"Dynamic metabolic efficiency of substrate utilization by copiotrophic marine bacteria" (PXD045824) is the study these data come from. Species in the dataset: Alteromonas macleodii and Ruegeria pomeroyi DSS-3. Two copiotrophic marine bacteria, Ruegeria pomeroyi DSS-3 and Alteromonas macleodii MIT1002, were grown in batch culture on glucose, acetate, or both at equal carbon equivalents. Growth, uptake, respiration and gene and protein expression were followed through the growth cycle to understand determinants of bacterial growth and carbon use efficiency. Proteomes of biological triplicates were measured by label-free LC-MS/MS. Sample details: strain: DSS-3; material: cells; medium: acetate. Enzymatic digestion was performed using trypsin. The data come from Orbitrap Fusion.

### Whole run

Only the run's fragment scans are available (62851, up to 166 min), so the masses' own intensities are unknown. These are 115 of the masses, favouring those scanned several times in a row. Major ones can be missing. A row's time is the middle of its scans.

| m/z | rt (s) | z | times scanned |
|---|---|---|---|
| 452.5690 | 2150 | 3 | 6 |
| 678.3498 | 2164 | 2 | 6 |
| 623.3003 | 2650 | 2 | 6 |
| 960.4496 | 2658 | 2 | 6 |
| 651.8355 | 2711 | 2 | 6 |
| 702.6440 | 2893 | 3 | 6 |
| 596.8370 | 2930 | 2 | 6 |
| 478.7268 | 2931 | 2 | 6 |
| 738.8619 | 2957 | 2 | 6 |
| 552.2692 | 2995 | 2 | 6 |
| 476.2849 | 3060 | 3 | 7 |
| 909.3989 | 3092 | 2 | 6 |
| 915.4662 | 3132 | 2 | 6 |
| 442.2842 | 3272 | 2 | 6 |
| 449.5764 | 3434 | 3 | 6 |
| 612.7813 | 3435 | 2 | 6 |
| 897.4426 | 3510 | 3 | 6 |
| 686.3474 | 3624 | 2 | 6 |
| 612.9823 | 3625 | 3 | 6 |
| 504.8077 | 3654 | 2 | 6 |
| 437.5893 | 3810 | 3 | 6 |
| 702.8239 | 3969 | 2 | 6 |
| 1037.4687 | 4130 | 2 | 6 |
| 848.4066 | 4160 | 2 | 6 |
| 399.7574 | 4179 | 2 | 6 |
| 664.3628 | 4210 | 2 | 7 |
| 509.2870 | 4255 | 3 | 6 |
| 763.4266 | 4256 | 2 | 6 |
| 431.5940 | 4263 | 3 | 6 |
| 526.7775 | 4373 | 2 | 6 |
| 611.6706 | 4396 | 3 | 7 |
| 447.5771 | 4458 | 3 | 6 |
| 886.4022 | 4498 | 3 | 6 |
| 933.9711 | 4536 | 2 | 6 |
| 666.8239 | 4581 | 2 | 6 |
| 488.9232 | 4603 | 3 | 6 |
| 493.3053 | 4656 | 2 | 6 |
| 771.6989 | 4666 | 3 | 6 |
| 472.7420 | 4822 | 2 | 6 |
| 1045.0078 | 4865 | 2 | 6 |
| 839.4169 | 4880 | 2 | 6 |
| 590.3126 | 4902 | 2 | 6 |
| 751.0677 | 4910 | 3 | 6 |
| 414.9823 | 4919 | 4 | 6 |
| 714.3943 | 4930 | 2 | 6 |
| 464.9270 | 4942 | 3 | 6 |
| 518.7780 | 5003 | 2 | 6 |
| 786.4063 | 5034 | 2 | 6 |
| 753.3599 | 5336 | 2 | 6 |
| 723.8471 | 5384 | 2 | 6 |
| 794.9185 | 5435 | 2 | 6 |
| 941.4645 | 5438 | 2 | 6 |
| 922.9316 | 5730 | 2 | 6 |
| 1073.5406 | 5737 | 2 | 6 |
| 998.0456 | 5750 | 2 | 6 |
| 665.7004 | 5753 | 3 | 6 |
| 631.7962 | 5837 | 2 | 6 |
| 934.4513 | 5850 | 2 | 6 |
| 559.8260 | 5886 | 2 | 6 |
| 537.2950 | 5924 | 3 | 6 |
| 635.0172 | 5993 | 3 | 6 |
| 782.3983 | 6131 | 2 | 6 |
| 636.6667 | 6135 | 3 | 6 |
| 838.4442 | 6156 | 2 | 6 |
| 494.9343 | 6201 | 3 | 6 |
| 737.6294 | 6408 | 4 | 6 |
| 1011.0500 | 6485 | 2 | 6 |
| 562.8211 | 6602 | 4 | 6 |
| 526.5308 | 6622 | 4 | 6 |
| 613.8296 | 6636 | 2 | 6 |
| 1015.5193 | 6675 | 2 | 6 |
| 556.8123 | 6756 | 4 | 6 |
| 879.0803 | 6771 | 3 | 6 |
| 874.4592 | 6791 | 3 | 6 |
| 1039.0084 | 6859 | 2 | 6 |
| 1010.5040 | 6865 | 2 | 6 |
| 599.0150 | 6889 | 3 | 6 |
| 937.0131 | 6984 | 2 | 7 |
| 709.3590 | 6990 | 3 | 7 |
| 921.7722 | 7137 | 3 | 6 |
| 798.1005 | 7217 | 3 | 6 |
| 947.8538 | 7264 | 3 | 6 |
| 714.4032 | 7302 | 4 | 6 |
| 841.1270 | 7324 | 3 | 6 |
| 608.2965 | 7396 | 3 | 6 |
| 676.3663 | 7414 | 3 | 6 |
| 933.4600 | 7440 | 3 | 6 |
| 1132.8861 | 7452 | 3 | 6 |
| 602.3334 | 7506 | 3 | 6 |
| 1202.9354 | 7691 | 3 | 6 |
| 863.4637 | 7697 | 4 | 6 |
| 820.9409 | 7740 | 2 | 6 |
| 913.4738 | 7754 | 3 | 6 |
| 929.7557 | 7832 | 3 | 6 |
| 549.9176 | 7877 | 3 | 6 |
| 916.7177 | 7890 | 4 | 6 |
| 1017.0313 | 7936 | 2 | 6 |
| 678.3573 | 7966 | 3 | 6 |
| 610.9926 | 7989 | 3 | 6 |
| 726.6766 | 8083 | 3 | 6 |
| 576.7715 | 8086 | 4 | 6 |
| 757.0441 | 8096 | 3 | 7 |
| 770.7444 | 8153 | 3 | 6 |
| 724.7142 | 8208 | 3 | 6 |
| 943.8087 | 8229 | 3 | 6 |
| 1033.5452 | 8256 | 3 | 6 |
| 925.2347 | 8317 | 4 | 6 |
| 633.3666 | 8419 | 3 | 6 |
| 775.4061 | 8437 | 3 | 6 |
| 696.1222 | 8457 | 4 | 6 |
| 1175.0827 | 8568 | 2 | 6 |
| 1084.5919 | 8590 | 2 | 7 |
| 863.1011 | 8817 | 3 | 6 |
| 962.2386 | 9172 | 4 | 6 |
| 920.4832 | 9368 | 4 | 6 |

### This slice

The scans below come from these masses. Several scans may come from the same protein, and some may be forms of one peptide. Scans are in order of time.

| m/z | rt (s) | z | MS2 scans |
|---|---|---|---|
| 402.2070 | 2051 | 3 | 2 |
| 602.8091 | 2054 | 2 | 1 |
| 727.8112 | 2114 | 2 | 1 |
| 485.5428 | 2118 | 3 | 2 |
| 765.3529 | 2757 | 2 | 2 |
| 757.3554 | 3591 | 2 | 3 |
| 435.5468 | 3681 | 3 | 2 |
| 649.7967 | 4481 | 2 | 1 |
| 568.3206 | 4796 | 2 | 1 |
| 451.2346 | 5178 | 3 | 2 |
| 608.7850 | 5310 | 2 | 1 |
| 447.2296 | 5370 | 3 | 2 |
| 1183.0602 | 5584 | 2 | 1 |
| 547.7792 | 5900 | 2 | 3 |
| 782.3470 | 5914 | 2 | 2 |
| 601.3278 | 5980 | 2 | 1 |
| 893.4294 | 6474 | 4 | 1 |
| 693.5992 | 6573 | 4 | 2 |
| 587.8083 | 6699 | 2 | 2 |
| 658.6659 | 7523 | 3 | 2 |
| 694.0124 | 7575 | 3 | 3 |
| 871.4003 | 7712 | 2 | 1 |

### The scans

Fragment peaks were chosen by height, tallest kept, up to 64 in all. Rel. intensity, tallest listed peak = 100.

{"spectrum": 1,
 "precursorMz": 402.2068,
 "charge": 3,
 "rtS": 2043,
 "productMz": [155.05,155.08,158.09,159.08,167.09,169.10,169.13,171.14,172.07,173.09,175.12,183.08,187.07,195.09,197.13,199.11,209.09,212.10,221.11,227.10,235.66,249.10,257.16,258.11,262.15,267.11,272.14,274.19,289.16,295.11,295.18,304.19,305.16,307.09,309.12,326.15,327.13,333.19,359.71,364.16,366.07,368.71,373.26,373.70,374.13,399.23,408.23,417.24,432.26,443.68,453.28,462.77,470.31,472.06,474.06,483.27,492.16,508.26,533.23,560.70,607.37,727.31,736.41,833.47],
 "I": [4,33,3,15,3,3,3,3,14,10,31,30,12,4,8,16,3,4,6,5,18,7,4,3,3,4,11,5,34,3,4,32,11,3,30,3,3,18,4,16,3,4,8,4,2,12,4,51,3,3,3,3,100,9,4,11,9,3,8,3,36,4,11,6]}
What it could be:
1. EAGNPEHPVVR (0.99)
Protein: Aminomethyl transferase family protein (SPO0635, Q5LVR5)
Marked peaks:
y1-NH3+: 158.09
internal-PV-CO: 169.13
internal-GN: 172.07
a2+: 173.09
y1+: 175.12
b2-H2O+: 183.08
internal-PV: 197.13
internal-PE-CO: 199.11
internal-PE-H2O: 209.09
internal-NP: 212.10
internal-PE: 227.10
y4++: 235.66
internal-EH-H2O: 249.10
y2-NH3+: 257.16
b3+: 258.11
internal-EH: 267.11
y2+: 274.19
y5++: 304.19
y6-H2O++: 359.71
internal-PEH: 364.16
y6++: 368.71
y3+: 373.26
y7-H2O++: 408.23
y7++: 417.24
y4-NH3+: 453.28
y4+: 470.31
y5+: 607.37
y6+: 736.41
y7+: 833.47

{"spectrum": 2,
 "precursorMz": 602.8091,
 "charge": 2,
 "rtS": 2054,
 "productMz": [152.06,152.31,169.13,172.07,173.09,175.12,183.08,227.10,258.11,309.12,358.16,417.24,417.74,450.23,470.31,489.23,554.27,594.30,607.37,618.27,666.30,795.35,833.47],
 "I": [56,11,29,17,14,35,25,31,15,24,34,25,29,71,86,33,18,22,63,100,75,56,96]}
Same neutral mass as scan 1, in a different charge state and at about the same time. Shared peaks include scan 1's b3+, y1+, y4+, y5+, y7+ and y7++.
What it could be:
1. EAGNPEHPVVR (0.99)
Protein: Aminomethyl transferase family protein (SPO0635, Q5LVR5)
Marked peaks:
a2+: 173.09
y1+: 175.12
b2-H2O+: 183.08
b3+: 258.11
y7++: 417.24
y4+: 470.31
precursor-NH3++: 594.30
y5+: 607.37
y7+: 833.47
Likely also present: M(ox)RGQEPVAQETDSTSR (3+, m/z 603.28): y4+ 450.23, b4+ 489.23, b5+ 618.27, y6+ 666.30, y7+ 795.35

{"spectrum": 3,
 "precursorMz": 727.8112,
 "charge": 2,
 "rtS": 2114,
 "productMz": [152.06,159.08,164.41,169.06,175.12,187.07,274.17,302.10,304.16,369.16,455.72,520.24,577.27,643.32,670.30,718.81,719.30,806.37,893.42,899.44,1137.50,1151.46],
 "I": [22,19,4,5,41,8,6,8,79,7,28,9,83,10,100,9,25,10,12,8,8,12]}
What it could be:
1. DADNESYAREER (0.99)
Protein: Aminomethyl transferase family protein (SPO0635, Q5LVR5)
Marked peaks:
a2+: 159.08
b2-H2O+: 169.06
y1+: 175.12
b2+: 187.07
b3+: 302.10
y2+: 304.16
y7++: 455.72
y8++: 520.24
y9++: 577.27
y5-NH3+: 643.32
y11++: 670.30
precursor-H2O++: 718.81
precursor-NH3++: 719.30
y7-NH3+: 893.42
b10+: 1151.46

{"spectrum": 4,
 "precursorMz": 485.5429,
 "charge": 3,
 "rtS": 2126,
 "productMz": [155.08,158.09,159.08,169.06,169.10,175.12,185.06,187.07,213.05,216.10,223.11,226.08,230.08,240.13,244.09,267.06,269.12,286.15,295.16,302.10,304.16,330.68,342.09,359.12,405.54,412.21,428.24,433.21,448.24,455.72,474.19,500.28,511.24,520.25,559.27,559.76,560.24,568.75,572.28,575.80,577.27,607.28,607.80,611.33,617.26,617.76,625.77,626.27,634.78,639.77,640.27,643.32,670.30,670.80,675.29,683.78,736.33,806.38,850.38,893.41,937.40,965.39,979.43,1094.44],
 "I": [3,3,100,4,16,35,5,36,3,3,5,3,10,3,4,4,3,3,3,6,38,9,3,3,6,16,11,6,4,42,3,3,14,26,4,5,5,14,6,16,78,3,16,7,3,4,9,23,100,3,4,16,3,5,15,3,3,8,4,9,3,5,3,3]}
The same neutral mass as scan 3, at another charge and at about the same time. Recurring here: that scan's b2+, b3+, y1+, y2+, y7++, y8++, y9++ and y11++.
What it could be:
1. DADNESYAREER (0.99)
Protein: Aminomethyl transferase family protein (SPO0635, Q5LVR5)
Marked peaks:
y1-NH3+: 158.09
a2+: 159.08
b2-H2O+: 169.06
y1+: 175.12
b2+: 187.07
internal-NE-CO: 216.10
internal-NE-H2O: 226.08
internal-DN: 230.08
internal-NE: 244.09
y2-H2O+: 286.15
y4++: 295.16
b3+: 302.10
y2+: 304.16
y5++: 330.68
internal-DNE: 359.12
y6++: 412.21
y3+: 433.21
y7++: 455.72
y8-H2O++: 511.24
y8++: 520.25
y9-NH3++: 568.75
y4-NH3+: 572.28
y9++: 577.27
y10-H2O++: 625.77
y10-NH3++: 626.27
y10++: 634.78
y5-NH3+: 643.32
y11++: 670.30
y6-NH3+: 806.38
y7-NH3+: 893.41

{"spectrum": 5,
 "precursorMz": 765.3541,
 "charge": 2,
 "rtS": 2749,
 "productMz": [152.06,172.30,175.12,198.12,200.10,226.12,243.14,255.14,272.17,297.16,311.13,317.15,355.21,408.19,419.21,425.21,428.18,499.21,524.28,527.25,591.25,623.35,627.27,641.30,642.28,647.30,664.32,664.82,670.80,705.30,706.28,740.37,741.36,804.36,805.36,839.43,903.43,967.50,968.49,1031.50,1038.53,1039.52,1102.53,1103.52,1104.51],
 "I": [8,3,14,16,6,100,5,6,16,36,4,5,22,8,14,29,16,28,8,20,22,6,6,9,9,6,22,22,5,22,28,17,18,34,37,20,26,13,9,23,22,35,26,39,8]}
What it could be:
1. SDPQAQVVNGDM(ox)PR (0.99)
Protein: Vitamin B12-dependent ribonucleotide reductase (SPO3194, Q5LNK9)
Marked peaks:
y1+: 175.12
y2-NH3+: 255.14
y2+: 272.17
internal-PQA: 297.16
y3-CH4SO+: 355.21
y3+: 419.21
internal-PQAQ: 425.21
b4+: 428.18
b5+: 499.21
internal-PQAQV: 524.28
y5-CH4SO+: 527.25
y5+: 591.25
internal-PQAQVV: 623.35
b6+: 627.27
y6-CH4SO+: 641.30
y12++: 664.32
y12++ M+1: 664.82
y6+: 705.30
y7-CH4SO+: 740.37
y7+: 804.36
y8-CH4SO+: 839.43
y8+: 903.43
y9+: 1031.50
y10-CH4SO+: 1038.53
y10+: 1102.53

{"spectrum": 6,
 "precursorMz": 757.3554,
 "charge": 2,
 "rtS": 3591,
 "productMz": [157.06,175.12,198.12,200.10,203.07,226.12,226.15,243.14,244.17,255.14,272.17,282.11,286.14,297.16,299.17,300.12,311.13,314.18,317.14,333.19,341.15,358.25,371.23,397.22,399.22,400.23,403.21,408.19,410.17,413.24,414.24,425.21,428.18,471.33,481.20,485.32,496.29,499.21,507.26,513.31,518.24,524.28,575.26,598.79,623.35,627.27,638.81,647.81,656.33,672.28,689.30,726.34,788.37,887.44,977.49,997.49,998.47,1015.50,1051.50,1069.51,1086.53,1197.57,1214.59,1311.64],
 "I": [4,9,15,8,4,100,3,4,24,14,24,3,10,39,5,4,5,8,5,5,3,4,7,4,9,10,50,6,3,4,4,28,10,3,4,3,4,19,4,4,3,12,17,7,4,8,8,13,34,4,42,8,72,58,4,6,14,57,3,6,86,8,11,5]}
Compared with scan 5, this peptide measures about 16.00 Da lighter. The peaks in common include that scan's b4+, b5+, b6+, y1+ and y2+. Shifted by that mass: that scan's y3+ to 403.21, y5+ to 575.26, y6+ to 689.30, y7+ to 788.37, y8+ to 887.44.
What it could be:
1. SDPQAQVVNGDMPR (0.99)
Protein: Vitamin B12-dependent ribonucleotide reductase (SPO3194, Q5LNK9)
Marked peaks:
y1+: 175.12
internal-PQ-CO: 198.12
internal-QA: 200.10
b2+: 203.07
internal-PQ: 226.12
y2-NH3+: 255.14
y2+: 272.17
b3-H2O+: 282.11
internal-PQA: 297.16
internal-AQV: 299.17
b3+: 300.12
internal-DPQ: 341.15
y3+: 403.21
b4-H2O+: 410.17
internal-PQAQ: 425.21
b4+: 428.18
b5-H2O+: 481.20
b5+: 499.21
y4+: 518.24
internal-PQAQV: 524.28
y5+: 575.26
y11-H2O++: 598.79
internal-PQAQVV: 623.35
b6+: 627.27
y12-NH3++: 647.81
y12++: 656.33
y6-NH3+: 672.28
y6+: 689.30
b7+: 726.34
y7+: 788.37
y8+: 887.44
y9-H2O+: 997.49
y9-NH3+: 998.47
y9+: 1015.50
y10-NH3+: 1069.51
y10+: 1086.53
y11-NH3+: 1197.57
y11+: 1214.59
y12+: 1311.64

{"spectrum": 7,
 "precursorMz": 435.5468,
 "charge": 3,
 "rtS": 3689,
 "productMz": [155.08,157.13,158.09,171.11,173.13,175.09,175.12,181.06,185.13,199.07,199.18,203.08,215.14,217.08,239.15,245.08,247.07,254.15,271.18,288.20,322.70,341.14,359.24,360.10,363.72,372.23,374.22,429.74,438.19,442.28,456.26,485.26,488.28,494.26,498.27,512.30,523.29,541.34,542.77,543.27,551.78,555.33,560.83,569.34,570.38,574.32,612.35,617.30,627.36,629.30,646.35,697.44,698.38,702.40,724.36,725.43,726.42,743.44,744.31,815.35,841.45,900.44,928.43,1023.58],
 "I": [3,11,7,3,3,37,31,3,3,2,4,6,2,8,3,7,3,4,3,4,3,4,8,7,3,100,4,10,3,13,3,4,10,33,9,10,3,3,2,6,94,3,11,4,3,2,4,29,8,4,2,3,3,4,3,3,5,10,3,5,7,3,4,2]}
What it could be:
1. AMDEDVREAIR (0.99)
Protein: Vitamin B12-dependent ribonucleotide reductase (SPO3194, Q5LNK9)
Marked peaks:
internal-AI-CO: 157.13
y1-NH3+: 158.09
a2+: 175.09
y1+: 175.12
internal-AI: 185.13
b2+: 203.08
internal-DE-CO: 217.08
internal-DE: 245.08
internal-MD: 247.07
y2-NH3+: 271.18
y2+: 288.20
y5++: 322.70
y3+: 359.24
internal-DED: 360.10
y6-NH3++: 363.72
y6++: 372.23
y7++: 429.74
internal-VREA: 456.26
y8-H2O++: 485.26
y4+: 488.28
y8++: 494.26
y9-H2O++: 542.77
y9-NH3++: 543.27
y9++: 551.78
y10++: 617.30
y5-NH3+: 627.36
y6-NH3+: 726.42
y7-NH3+: 841.45

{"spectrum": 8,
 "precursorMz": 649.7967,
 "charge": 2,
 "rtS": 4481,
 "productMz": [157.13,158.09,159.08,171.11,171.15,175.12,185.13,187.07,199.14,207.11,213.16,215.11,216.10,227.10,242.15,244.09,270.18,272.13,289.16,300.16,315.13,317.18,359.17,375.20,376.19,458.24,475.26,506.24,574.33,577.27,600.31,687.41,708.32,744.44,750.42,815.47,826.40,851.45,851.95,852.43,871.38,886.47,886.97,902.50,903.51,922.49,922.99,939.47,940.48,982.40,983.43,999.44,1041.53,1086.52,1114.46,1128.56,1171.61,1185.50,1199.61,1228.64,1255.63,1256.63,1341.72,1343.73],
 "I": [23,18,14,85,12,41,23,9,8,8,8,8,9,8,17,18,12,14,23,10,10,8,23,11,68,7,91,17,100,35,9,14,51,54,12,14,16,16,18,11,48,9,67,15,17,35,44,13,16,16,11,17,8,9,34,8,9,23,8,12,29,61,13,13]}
What it could be:
1. IADQYMAMAER (0.99)
Protein: Aminomethyl transferase family protein (SPO0635, Q5LVR5)
Marked peaks:
a2+: 157.13
y1-NH3+: 158.09
y1+: 175.12
b2+: 185.13
b3+: 300.16
internal-ADQ: 315.13
y3+: 375.20
y4+: 506.24
y5+: 577.27
y6+: 708.32
y7+: 871.38
y8+: 999.44
y9+: 1114.46
y10+: 1185.50

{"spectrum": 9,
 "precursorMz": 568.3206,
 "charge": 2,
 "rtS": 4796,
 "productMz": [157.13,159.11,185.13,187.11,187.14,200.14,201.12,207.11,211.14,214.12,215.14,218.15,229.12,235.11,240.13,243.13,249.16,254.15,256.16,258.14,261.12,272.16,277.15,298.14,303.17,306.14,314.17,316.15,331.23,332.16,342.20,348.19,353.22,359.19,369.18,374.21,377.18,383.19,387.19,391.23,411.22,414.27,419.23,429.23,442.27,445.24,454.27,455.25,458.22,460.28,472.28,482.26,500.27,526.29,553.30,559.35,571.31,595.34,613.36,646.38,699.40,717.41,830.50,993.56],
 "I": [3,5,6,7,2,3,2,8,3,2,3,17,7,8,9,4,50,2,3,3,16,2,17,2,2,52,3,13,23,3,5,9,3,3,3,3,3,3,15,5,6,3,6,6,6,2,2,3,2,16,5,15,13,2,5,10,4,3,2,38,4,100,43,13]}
What it could be:
1. AAYLASVELAK (0.99)
Protein: Vitamin B12-dependent ribonucleotide reductase (SPO3194, Q5LNK9)
Marked peaks:
internal-LA-CO: 157.13
internal-SV-CO: 159.11
internal-LA: 185.13
internal-SV: 187.11
y2-H2O+: 200.14
y2-NH3+: 201.12
internal-AY-CO: 207.11
internal-EL-CO: 215.14
y2+: 218.15
internal-VE: 229.12
internal-AY: 235.11
internal-ASV-H2O: 240.13
internal-EL: 243.13
internal-YL-CO: 249.16
internal-LAS-H2O: 254.15
internal-ASV: 258.14
internal-LAS: 272.16
internal-YL: 277.15
internal-SVE-H2O: 298.14
b3+: 306.14
internal-ELA: 314.17
internal-SVE: 316.15
y3+: 331.23
internal-VEL: 342.20
internal-AYL: 348.19
internal-ASVE: 387.19
a4+: 391.23
b4+: 419.23
internal-SVEL: 429.23
y4-H2O+: 442.27
y4+: 460.28
y5+: 559.35
y6+: 646.38
y7-H2O+: 699.40
y7+: 717.41
y8+: 830.50
y9+: 993.56

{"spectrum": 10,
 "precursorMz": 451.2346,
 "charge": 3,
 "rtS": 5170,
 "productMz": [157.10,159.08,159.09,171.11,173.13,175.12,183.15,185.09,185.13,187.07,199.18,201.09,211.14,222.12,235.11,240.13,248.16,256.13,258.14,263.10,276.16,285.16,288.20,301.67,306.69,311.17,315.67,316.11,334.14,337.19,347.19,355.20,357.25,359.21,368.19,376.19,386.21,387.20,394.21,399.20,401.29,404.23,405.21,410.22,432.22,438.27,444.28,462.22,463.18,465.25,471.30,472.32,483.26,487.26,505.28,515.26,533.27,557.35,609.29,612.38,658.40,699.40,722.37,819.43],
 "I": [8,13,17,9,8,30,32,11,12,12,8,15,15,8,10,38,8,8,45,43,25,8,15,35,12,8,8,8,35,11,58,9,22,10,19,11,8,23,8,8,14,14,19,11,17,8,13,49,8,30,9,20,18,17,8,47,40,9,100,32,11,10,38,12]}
What it could be:
1. EKGAFPLFDAEK (0.99)
Protein: Vitamin B12-dependent ribonucleotide reductase (SPO3194, Q5LNK9)
Marked peaks:
internal-DA-CO: 159.08
internal-PL-CO: 183.15
b4-NH3++: 185.09
internal-DA: 187.07
internal-AE: 201.09
internal-PL: 211.14
internal-FD-CO: 235.11
b2-H2O+: 240.13
b2+: 258.14
internal-FD: 263.10
y2+: 276.16
b6++: 315.67
internal-DAE: 316.11
internal-FDA: 334.14
y3+: 347.19
b4-H2O+: 368.19
internal-LFD: 376.19
b4+: 386.21
internal-KGAF: 404.23
y7++: 410.22
y4+: 462.22
internal-FDAE: 463.18
a5+: 505.28
b5-H2O+: 515.26
b5+: 533.27
y5+: 609.29
y6+: 722.37
y7+: 819.43

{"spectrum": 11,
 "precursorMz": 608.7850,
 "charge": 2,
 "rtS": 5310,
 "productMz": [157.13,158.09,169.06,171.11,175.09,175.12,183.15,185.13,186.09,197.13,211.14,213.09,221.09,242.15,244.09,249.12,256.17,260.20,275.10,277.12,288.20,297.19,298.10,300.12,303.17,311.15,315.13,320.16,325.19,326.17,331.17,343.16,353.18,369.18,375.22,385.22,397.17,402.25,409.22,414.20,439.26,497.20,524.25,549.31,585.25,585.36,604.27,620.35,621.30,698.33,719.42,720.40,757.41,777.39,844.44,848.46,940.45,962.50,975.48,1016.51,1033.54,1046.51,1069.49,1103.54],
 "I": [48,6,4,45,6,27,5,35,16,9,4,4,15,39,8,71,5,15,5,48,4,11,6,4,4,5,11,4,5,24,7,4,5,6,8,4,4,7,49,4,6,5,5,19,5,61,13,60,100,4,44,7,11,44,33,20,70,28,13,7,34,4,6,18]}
What it could be:
1. FEYGVPDSFR (0.99)
Protein: Aminomethyl transferase family protein (SPO0635, Q5LVR5)
Marked peaks:
y1-NH3+: 158.09
y1+: 175.12
a2+: 249.12
b2+: 277.12
internal-PDS: 300.12
internal-YGV: 320.16
internal-GVPD: 369.18
y3+: 409.22
b4+: 497.20
y4+: 524.25
y5-NH3+: 604.27
y5+: 621.30
y7+: 777.39
y8+: 940.45
y9+: 1069.49
Likely also present: IGAMSGDPLDLK (2+, m/z 608.82): b2+ 171.11, b3+ 242.15, y2+ 260.20, y3+ 375.22, y5+ 585.36, y7+ 757.41, y8+ 844.44, y9+ 975.48, y10+ 1046.51, y11+ 1103.54

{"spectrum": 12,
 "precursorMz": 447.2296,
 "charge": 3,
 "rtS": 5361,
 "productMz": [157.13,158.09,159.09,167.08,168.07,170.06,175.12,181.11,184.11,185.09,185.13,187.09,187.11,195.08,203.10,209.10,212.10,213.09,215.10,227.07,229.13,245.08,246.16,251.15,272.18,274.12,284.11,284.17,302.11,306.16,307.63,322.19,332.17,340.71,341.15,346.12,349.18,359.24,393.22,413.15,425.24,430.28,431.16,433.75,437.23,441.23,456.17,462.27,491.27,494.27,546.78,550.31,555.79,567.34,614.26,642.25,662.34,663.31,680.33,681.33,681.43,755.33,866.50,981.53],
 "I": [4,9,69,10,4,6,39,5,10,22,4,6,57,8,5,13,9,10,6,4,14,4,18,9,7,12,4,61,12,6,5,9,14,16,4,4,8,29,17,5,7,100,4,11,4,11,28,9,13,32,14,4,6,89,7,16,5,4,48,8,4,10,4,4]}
What it could be:
1. QTEDWLHAIAR (0.99)
Protein: Vitamin B12-dependent ribonucleotide reductase (SPO3194, Q5LNK9)
Marked peaks:
internal-AI-CO: 157.13
y1-NH3+: 158.09
imm. W: 159.09
y1+: 175.12
internal-HA-CO: 181.11
internal-AI: 185.13
internal-HA: 209.10
b2-H2O+: 212.10
b2-NH3+: 213.09
internal-ED-H2O: 227.07
y2-NH3+: 229.13
internal-ED: 245.08
y2+: 246.16
internal-LH: 251.15
internal-DW-CO: 274.12
y5++: 284.17
internal-DW: 302.11
internal-LHA: 322.19
y6++: 340.71
b3-H2O+: 341.15
internal-TED: 346.12
y3+: 359.24
internal-HAIA: 393.22
internal-EDW-H2O: 413.15
y7-NH3++: 425.24
y4+: 430.28
internal-EDW: 431.16
y7++: 433.75
internal-WLH: 437.23
precursor-H2O+++: 441.23
b4-H2O+: 456.17
y8++: 491.27
y9-H2O++: 546.78
y5-NH3+: 550.31
y9++: 555.79
y5+: 567.34
b5-H2O+: 642.25
b6-H2O+: 755.33
y7+: 866.50
y8+: 981.53

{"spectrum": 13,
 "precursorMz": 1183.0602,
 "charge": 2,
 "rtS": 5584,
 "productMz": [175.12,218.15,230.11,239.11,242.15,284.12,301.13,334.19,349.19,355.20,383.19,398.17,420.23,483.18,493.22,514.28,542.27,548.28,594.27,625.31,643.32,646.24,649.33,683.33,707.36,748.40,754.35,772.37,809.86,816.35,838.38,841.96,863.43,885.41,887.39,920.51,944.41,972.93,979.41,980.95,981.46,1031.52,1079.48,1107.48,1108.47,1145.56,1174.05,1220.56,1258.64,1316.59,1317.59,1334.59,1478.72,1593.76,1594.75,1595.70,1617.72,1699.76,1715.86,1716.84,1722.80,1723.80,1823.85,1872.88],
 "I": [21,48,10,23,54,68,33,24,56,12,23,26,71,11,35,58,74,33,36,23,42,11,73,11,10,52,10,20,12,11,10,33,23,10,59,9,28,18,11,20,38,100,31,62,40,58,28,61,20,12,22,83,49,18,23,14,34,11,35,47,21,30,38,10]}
What it could be:
1. GAIYHTEDGYINPADVTQAMAK (0.99)
Protein: Aminomethyl transferase family protein (SPO0635, Q5LVR5)
Marked peaks:
y2+: 218.15
internal-TQ: 230.11
internal-HT: 239.11
b3+: 242.15
internal-PAD: 284.12
internal-YH: 301.13
y3+: 349.19
internal-PADV: 383.19
internal-NPAD: 398.17
y4+: 420.23
internal-HTED: 483.18
a5+: 514.28
b5+: 542.27
y5+: 548.28
b6-H2O+: 625.31
b6+: 643.32
y6+: 649.33
y7+: 748.40
b7-H2O+: 754.35
b7+: 772.37
y8+: 863.43
b8+: 887.39
b9+: 944.41
y18++: 980.95
y18++ M+1: 981.46
y10+: 1031.52
a10+: 1079.48
b10+: 1107.48
y11+: 1145.56
precursor-H2O++: 1174.05
b11+: 1220.56
y12+: 1258.64
b12-H2O+: 1316.59
b12-NH3+: 1317.59
b12+: 1334.59
y14+: 1478.72
y15+: 1593.76
y15+ M+1: 1594.75
b15+: 1617.72
b16-NH3+: 1699.76
y16+: 1722.80
y16+ M+1: 1723.80
y17+: 1823.85

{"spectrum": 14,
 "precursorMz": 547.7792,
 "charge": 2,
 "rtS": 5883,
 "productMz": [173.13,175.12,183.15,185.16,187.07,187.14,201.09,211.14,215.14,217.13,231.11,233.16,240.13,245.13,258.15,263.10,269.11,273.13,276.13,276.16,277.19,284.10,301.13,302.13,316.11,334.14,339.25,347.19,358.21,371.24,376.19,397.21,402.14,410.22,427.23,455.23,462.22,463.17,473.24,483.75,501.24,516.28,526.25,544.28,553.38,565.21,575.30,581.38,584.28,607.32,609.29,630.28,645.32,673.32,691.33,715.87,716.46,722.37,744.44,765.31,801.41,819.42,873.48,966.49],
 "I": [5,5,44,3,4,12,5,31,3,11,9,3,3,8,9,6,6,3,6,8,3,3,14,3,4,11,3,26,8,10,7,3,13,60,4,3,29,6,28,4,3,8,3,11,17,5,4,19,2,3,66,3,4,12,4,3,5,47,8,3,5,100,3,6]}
Relative to scan 10, the neutral mass is about 257.14 Da lighter. Recurring here: scan 10's y2+, y3+, y4+, y5+, y6+, y7+ and y7++. Moved by the same mass: scan 10's b5+ to 276.13 (b3+ here).
What it could be:
1. GAFPLFDAEK (0.99)
Protein: Vitamin B12-dependent ribonucleotide reductase (SPO3194, Q5LNK9)
Marked peaks:
internal-PL-CO: 183.15
internal-DA: 187.07
internal-AE: 201.09
internal-PL: 211.14
internal-FP-CO: 217.13
internal-FP: 245.13
y2-H2O+: 258.15
internal-FD: 263.10
b3+: 276.13
y2+: 276.16
internal-DAE: 316.11
internal-FDA: 334.14
y3+: 347.19
internal-FPL: 358.21
internal-LFD: 376.19
y7++: 410.22
y4+: 462.22
internal-PLFD: 473.24
y8++: 483.75
internal-PLFDA: 544.28
y5+: 609.29
internal-PLFDAE: 673.32
y6+: 722.37
y7+: 819.42
y8+: 966.49

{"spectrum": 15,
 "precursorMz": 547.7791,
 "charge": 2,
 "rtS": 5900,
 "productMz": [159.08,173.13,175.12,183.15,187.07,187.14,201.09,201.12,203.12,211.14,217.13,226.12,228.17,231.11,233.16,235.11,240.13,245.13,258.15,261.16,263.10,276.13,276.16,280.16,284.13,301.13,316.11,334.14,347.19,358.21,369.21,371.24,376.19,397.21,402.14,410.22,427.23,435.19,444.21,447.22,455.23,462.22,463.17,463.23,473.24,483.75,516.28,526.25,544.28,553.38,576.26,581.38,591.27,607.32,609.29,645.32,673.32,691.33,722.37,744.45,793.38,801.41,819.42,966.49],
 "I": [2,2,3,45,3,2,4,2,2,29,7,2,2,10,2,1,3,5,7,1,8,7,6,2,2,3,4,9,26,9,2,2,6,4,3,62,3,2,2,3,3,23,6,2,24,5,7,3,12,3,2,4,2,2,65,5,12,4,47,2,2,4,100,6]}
Same precursor as scan 14 and at about the same time. Recurring here: scan 14's y3+, y4+, y5+, y6+, y7+, y7++, y8+ and y8++.
What it could be:
1. GAFPLFDAEK (0.99)
Protein: Vitamin B12-dependent ribonucleotide reductase (SPO3194, Q5LNK9)
Marked peaks:
internal-DA-CO: 159.08
internal-PL-CO: 183.15
internal-DA: 187.07
internal-AE: 201.09
internal-PL: 211.14
internal-FP-CO: 217.13
internal-LF-CO: 233.16
internal-FD-CO: 235.11
internal-FP: 245.13
y2-H2O+: 258.15
internal-LF: 261.16
internal-FD: 263.10
b3+: 276.13
y2+: 276.16
internal-DAE: 316.11
internal-FDA: 334.14
y3+: 347.19
internal-FPL: 358.21
internal-LFD: 376.19
y7++: 410.22
y4-H2O+: 444.21
internal-LFDA: 447.22
y4+: 462.22
internal-PLFD: 473.24
y8++: 483.75
internal-PLFDA: 544.28
y5-H2O+: 591.27
y5+: 609.29
internal-PLFDAE: 673.32
y6+: 722.37
y7-H2O+: 801.41
y7+: 819.42
y8+: 966.49

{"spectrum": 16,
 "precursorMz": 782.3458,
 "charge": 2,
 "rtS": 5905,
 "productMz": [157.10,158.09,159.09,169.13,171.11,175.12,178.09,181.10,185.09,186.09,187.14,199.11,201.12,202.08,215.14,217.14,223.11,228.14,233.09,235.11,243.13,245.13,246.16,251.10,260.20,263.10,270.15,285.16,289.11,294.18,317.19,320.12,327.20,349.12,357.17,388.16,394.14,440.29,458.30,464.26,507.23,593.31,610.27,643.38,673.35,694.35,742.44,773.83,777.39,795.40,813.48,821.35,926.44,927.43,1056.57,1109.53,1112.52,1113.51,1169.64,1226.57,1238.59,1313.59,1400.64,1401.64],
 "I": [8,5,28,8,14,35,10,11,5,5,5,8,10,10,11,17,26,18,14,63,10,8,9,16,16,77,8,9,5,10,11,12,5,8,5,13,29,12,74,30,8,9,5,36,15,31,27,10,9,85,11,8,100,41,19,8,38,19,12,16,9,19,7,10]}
What it could be:
1. YSSNWMTTEFAAR (0.99)
Protein: Aminomethyl transferase family protein (SPO0635, Q5LVR5)
Marked peaks:
y1-NH3+: 158.09
imm. W: 159.09
y1+: 175.12
internal-SN: 202.08
a2+: 223.11
b2-H2O+: 233.09
y2+: 246.16
b2+: 251.10
internal-SSN: 289.11
y3+: 317.19
b3-H2O+: 320.12
internal-SNW: 388.16
y4+: 464.26
y5+: 593.31
y6+: 694.35
precursor-NH3++: 773.83
y7-H2O+: 777.39
y7+: 795.40
y8+: 926.44
y9+: 1112.52
y10+: 1226.57
y11+: 1313.59
y12+: 1400.64
y12+ M+1: 1401.64
Likely also present: DFMLENAVGQPTIK (2+, m/z 781.90): y2+ 260.20, b2+ 263.10, b3+ 394.14, y4+ 458.30, b4+ 507.23, y6+ 643.38, y7+ 742.44, y8+ 813.48, b7+ 821.35, y10+ 1056.57, y11+ 1169.64

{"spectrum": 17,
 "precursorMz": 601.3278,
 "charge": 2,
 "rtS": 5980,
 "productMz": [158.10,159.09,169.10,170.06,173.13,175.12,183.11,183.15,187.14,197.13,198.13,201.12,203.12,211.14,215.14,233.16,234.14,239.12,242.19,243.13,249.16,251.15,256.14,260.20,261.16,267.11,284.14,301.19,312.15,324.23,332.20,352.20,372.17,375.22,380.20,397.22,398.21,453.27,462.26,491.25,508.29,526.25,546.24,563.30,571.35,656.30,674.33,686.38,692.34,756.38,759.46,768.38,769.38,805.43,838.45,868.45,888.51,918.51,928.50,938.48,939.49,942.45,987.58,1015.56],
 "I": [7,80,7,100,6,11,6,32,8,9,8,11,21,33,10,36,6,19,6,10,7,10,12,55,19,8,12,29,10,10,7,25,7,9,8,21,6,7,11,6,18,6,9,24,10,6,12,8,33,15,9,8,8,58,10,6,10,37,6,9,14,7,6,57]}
What it could be:
1. WPLIETSDLK (0.99)
Protein: Aminomethyl transferase family protein (SPO0635, Q5LVR5)
Marked peaks:
imm. W: 159.09
internal-PL-CO: 183.15
internal-PL: 211.14
internal-IE-CO: 215.14
y2-H2O+: 242.19
internal-IE: 243.13
a2+: 256.14
y2+: 260.20
b2+: 284.14
internal-PLI: 324.23
y3+: 375.22
b3+: 397.22
internal-PLIE: 453.27
y4+: 462.26
y9++: 508.29
y5+: 563.30
y6-H2O+: 674.33
y6+: 692.34
y7+: 805.43
y8+: 918.51
b8+: 942.45
y9+: 1015.56

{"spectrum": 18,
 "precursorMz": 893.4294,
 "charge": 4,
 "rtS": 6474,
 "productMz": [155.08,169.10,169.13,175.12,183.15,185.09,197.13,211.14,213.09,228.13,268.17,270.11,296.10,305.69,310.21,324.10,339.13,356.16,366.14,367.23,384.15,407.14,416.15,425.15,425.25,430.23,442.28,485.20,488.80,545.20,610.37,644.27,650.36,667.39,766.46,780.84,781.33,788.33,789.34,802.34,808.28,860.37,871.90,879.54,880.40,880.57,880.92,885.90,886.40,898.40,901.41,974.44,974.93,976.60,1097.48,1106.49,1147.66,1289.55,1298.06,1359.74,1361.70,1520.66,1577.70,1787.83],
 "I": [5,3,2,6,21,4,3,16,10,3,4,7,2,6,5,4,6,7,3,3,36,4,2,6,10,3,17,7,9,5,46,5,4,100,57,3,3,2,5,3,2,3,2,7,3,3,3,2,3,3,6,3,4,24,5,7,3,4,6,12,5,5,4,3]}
What it could be:
1. VPSC(cam)AESGLKDDFNGPIC(cam)YTPDGNPLVGPAPGLR (0.99)
Protein: Aminomethyl transferase family protein (SPO0635, Q5LVR5)
Marked peaks:
internal-GP: 155.08
internal-PA: 169.10
a2+: 169.13
y1+: 175.12
internal-PI-CO: 183.15
internal-PS: 185.09
b2+: 197.13
internal-PI: 211.14
internal-PD: 213.09
internal-GPI: 268.17
internal-PDG: 270.11
internal-C(cam)Y-CO: 296.10
y6++: 305.69
internal-PLV: 310.21
internal-C(cam)Y: 324.10
internal-PLVG: 367.23
internal-PDGN: 384.15
internal-C(cam)YT-H2O: 407.14
internal-C(cam)YT: 425.15
y4-NH3+: 425.25
y4+: 442.28
y10++: 488.80
internal-PSC(cam)AE: 545.20
y6+: 610.37
b6+: 644.27
y7-NH3+: 650.36
y7+: 667.39
y8+: 766.46
b15-NH3++: 780.84
b15++: 789.34
y9+: 879.54
b17-NH3++: 885.90
b17-NH3++ M+1: 886.40
b9+: 901.41
b18++: 974.44
b18++ M+1: 974.93
y10+: 976.60
b20-H2O++: 1097.48
b20++: 1106.49
y12+: 1147.66
b24-NH3++: 1289.55
b24++: 1298.06
y14+: 1359.74
b14+: 1520.66
b15+: 1577.70
b17+: 1787.83

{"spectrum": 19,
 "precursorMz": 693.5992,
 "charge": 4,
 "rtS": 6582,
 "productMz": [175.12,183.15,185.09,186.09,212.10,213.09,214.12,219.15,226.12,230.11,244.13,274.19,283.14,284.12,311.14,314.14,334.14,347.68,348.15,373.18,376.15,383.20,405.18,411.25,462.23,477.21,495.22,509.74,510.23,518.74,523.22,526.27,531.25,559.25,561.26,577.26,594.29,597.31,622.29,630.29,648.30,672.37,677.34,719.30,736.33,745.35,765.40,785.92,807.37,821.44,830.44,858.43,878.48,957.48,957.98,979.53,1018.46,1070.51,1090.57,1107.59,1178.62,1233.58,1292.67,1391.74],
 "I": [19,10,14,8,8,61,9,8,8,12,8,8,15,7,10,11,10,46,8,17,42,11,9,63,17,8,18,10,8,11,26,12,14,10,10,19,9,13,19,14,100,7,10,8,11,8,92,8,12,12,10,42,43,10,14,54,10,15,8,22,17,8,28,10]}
What it could be:
1. DKFADAPLPDYFVNAQTLAPADHVR (0.99)
Protein: Vitamin B12-dependent ribonucleotide reductase (SPO3194, Q5LNK9)
Marked peaks:
y1+: 175.12
internal-PD-CO: 185.09
internal-NA: 186.09
internal-QT-H2O: 212.10
internal-PD: 213.09
internal-VN: 214.12
b2-H2O+: 226.12
internal-QT: 230.11
b2+: 244.13
y2+: 274.19
internal-YF-CO: 283.14
internal-DAP: 284.12
internal-YF: 311.14
internal-NAQ: 314.14
internal-FAD: 334.14
y6++: 347.68
b7++: 373.18
internal-PDY: 376.15
y7++: 383.20
internal-FADA: 405.18
y3+: 411.25
b4+: 462.23
internal-PDYF: 523.22
y4+: 526.27
b5-H2O+: 559.25
b5+: 577.26
y5+: 597.31
internal-PDYFV: 622.29
b6-H2O+: 630.29
b6+: 648.30
y6-NH3+: 677.34
internal-PDYFVN: 736.33
b7+: 745.35
y7+: 765.40
a8+: 830.44
b8+: 858.43
y8+: 878.48
y17++: 957.48
y17++ M+1: 957.98
y9+: 979.53
b10+: 1070.51
y10-NH3+: 1090.57
y10+: 1107.59
y11+: 1178.62
b11+: 1233.58
y12+: 1292.67
y13+: 1391.74

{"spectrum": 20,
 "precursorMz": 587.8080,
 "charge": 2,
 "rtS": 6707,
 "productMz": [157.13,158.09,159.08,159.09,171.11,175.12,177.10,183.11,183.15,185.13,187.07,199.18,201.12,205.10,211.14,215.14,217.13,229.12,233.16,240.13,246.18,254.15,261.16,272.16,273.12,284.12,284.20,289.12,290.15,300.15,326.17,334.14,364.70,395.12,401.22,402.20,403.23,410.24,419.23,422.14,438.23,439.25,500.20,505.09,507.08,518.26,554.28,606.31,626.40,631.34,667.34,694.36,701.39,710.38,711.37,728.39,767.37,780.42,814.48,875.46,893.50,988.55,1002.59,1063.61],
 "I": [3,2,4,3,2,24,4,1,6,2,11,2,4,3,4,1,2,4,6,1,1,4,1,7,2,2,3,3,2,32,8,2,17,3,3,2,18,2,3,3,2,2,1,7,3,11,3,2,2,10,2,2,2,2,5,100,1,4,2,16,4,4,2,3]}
What it could be:
1. ADLFPLDLDR (0.99)
Protein: Aminomethyl transferase family protein (SPO0635, Q5LVR5)
Marked peaks:
y1-NH3+: 158.09
a2+: 159.08
y1+: 175.12
internal-PL-CO: 183.15
b2+: 187.07
internal-DL-CO: 201.12
internal-PL: 211.14
internal-DL: 229.12
internal-LF-CO: 233.16
internal-LF: 261.16
a3+: 272.16
y2-NH3+: 273.12
y2+: 290.15
b3+: 300.15
internal-PLD: 326.17
y6++: 364.70
y3+: 403.23
y7++: 438.23
internal-PLDL: 439.25
y4+: 518.26
internal-PLDLD: 554.28
y5+: 631.34
y6-H2O+: 710.38
y6-NH3+: 711.37
y6+: 728.39
y7+: 875.46
y8+: 988.55

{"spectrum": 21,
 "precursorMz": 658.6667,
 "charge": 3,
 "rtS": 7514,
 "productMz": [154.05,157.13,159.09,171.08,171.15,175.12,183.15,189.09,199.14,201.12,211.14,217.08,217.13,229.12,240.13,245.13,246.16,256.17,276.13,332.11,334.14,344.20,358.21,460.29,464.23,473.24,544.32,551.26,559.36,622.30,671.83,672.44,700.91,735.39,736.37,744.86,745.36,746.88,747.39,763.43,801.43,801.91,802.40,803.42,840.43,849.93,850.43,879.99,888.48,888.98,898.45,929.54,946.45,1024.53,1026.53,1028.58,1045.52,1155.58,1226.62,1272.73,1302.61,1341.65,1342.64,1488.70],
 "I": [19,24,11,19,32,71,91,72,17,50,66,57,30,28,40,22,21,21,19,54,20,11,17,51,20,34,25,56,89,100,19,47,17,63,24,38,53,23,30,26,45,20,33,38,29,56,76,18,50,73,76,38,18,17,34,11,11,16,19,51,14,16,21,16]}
Compared with scan 14, this peptide measures about 879.43 Da heavier. Recurring here: that scan's b3+. Moved by the same mass, divided by the ion's charge: that scan's y2+ to 1155.58 (y10+ here), y3+ to 1226.62 (y11+ here), y4+ to 1341.65 (y12+ here), y5+ to 1488.70 (y13+ here), y7++ to 849.93 (y15++ here).
What it could be:
1. GAFPLFDAEKYLASGTMR (0.99)
Protein: Vitamin B12-dependent ribonucleotide reductase (SPO3194, Q5LNK9)
Marked peaks:
y1+: 175.12
b3+: 276.13
internal-FDA: 334.14
internal-FPL: 358.21
y4+: 464.23
internal-PLFD: 473.24
y5+: 551.26
y6+: 622.30
y7+: 735.39
y13++: 744.86
y13++ M+1: 745.36
b14-H2O++: 746.88
b14-H2O++ M+1: 747.39
y15++: 849.93
y15++ M+1: 850.43
y8+: 898.45
y9+: 1026.53
y10+: 1155.58
y11+: 1226.62
y12+: 1341.65
y12+ M+1: 1342.64
y13+: 1488.70
Likely also present: SEDLEKPFVQELVTLAR (3+, m/z 658.69): b2+ 217.08, y2+ 246.16, b3+ 332.11, y4+ 460.29, y5+ 559.36, y6+ 672.44, y8+ 929.54, b8+ 946.45, b9+ 1045.52, y11+ 1272.73, b11+ 1302.61

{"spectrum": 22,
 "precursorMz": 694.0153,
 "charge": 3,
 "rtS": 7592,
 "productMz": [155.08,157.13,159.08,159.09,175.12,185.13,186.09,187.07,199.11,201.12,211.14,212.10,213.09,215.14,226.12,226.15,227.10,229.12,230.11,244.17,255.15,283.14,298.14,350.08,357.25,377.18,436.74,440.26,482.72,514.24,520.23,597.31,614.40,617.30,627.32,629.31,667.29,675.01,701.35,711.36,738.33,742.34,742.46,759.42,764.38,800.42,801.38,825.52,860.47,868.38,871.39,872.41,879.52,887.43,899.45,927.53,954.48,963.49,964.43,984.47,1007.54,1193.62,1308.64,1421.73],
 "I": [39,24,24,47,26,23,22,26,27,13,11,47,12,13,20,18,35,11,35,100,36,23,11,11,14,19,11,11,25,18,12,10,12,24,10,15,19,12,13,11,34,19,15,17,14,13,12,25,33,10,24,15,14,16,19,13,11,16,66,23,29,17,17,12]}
What it could be:
1. GPGATQFLDWFTC(cam)NKLPK (0.99)
Protein: Aminomethyl transferase family protein (SPO0635, Q5LVR5)
Marked peaks:
b2+: 155.08
imm. W: 159.09
b3+: 212.10
internal-PGA: 226.12
y2-H2O+: 226.15
internal-GAT: 230.11
y2+: 244.17
a4+: 255.15
b4+: 283.14
y3+: 357.25
internal-TQF: 377.18
y9++: 597.31
y17+++: 675.01
y11++: 711.36
y6+: 759.42
y7+: 860.47
b9+: 887.43
y14++: 899.45
y16-H2O++: 954.48
y16++: 963.49
y8+: 1007.54
y9+: 1193.62
y10+: 1308.64
y11+: 1421.73

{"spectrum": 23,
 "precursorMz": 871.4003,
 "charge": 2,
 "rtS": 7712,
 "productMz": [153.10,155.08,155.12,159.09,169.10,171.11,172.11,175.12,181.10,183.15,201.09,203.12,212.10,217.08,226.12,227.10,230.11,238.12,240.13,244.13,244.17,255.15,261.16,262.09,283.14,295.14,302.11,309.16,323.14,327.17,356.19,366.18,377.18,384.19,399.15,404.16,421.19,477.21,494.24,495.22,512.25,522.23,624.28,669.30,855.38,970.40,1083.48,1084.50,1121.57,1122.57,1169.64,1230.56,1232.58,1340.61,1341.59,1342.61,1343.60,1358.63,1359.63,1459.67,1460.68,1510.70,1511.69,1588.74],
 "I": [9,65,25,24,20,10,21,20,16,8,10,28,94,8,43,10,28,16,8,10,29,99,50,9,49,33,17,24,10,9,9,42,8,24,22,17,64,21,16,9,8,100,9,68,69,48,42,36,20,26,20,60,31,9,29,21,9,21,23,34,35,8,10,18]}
Relative to scan 22, this peptide measures about 338.24 Da lighter. Shared peaks include scan 22's b2+, b3+ and b4+. Shifted by that mass: that scan's y6+ to 421.19 (y3+ here), y7+ to 522.23 (y4+ here), y8+ to 669.30 (y5+ here), y9+ to 855.38 (y6+ here), y10+ to 970.40 (y7+ here).
What it could be:
1. GPGATQFLDWFTC(cam)NK (0.99)
Protein: Aminomethyl transferase family protein (SPO0635, Q5LVR5)
Marked peaks:
b2+: 155.08
imm. W: 159.09
b3+: 212.10
internal-PGA: 226.12
internal-TQ: 230.11
y2-NH3+: 244.13
a4+: 255.15
y2+: 261.16
internal-TC(cam): 262.09
b4+: 283.14
internal-DW: 302.11
internal-PGAT: 327.17
a5+: 356.19
b5-H2O+: 366.18
internal-TQF: 377.18
b5+: 384.19
y3-NH3+: 404.16
y3+: 421.19
b6-H2O+: 494.24
b6-NH3+: 495.22
b6+: 512.25
y4+: 522.23
y5+: 669.30
y6+: 855.38
y7+: 970.40
y8+: 1083.48
y9+: 1230.56
y10-H2O+: 1340.61
y10-NH3+: 1341.59
y10+: 1358.63
y10+ M+1: 1359.63
y11+: 1459.67
y11+ M+1: 1460.68

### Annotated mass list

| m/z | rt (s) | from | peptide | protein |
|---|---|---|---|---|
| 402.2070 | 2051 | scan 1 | EAGNPEHPVVR | Aminomethyl transferase family protein (Q5LVR5) |
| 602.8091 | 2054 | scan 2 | EAGNPEHPVVR | Aminomethyl transferase family protein (Q5LVR5) |
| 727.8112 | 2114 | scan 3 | DADNESYAREER | Aminomethyl transferase family protein (Q5LVR5) |
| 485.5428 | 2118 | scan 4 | DADNESYAREER | Aminomethyl transferase family protein (Q5LVR5) |
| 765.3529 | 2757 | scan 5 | SDPQAQVVNGDM(ox)PR | Vitamin B12-dependent ribonucleotide reductase (Q5LNK9) |
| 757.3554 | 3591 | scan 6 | SDPQAQVVNGDMPR | Vitamin B12-dependent ribonucleotide reductase (Q5LNK9) |
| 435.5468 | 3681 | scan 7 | AMDEDVREAIR | Vitamin B12-dependent ribonucleotide reductase (Q5LNK9) |
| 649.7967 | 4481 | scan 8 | IADQYMAMAER | Aminomethyl transferase family protein (Q5LVR5) |
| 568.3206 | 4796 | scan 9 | AAYLASVELAK | Vitamin B12-dependent ribonucleotide reductase (Q5LNK9) |
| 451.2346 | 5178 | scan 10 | EKGAFPLFDAEK | Vitamin B12-dependent ribonucleotide reductase (Q5LNK9) |
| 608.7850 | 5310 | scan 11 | FEYGVPDSFR | Aminomethyl transferase family protein (Q5LVR5) |
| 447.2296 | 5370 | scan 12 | QTEDWLHAIAR | Vitamin B12-dependent ribonucleotide reductase (Q5LNK9) |
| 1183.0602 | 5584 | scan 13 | GAIYHTEDGYINPADVTQAMAK | Aminomethyl transferase family protein (Q5LVR5) |
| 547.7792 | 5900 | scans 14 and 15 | GAFPLFDAEK | Vitamin B12-dependent ribonucleotide reductase (Q5LNK9) |
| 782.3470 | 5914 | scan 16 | YSSNWMTTEFAAR | Aminomethyl transferase family protein (Q5LVR5) |
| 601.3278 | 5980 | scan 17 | WPLIETSDLK | Aminomethyl transferase family protein (Q5LVR5) |
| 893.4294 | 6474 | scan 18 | VPSC(cam)AESGLKDDFNGPIC(cam)YTPDGNPLVGPAPGLR | Aminomethyl transferase family protein (Q5LVR5) |
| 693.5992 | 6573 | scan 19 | DKFADAPLPDYFVNAQTLAPADHVR | Vitamin B12-dependent ribonucleotide reductase (Q5LNK9) |
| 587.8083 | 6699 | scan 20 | ADLFPLDLDR | Aminomethyl transferase family protein (Q5LVR5) |
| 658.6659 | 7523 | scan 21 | GAFPLFDAEKYLASGTMR | Vitamin B12-dependent ribonucleotide reductase (Q5LNK9) |
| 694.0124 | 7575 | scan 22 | GPGATQFLDWFTC(cam)NKLPK | Aminomethyl transferase family protein (Q5LVR5) |
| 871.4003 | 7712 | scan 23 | GPGATQFLDWFTC(cam)NK | Aminomethyl transferase family protein (Q5LVR5) |

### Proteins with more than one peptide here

- Scans 1, 2, 3, 4, 8, 11, 13, 16, 17, 18, 20, 22 and 23: 11 peptides of Aminomethyl transferase family protein (SPO0635, Q5LVR5). These scans cover residues 128-159, 254-276, 292-356, 399-411 and 515-532 of its 835 residues.
- Scans 5, 6, 7, 9, 10, 12, 14, 15, 19 and 21: 8 peptides of Vitamin B12-dependent ribonucleotide reductase (SPO3194, Q5LNK9). These scans cover residues 366-418, 481-505 and 717-730 of its 760 residues.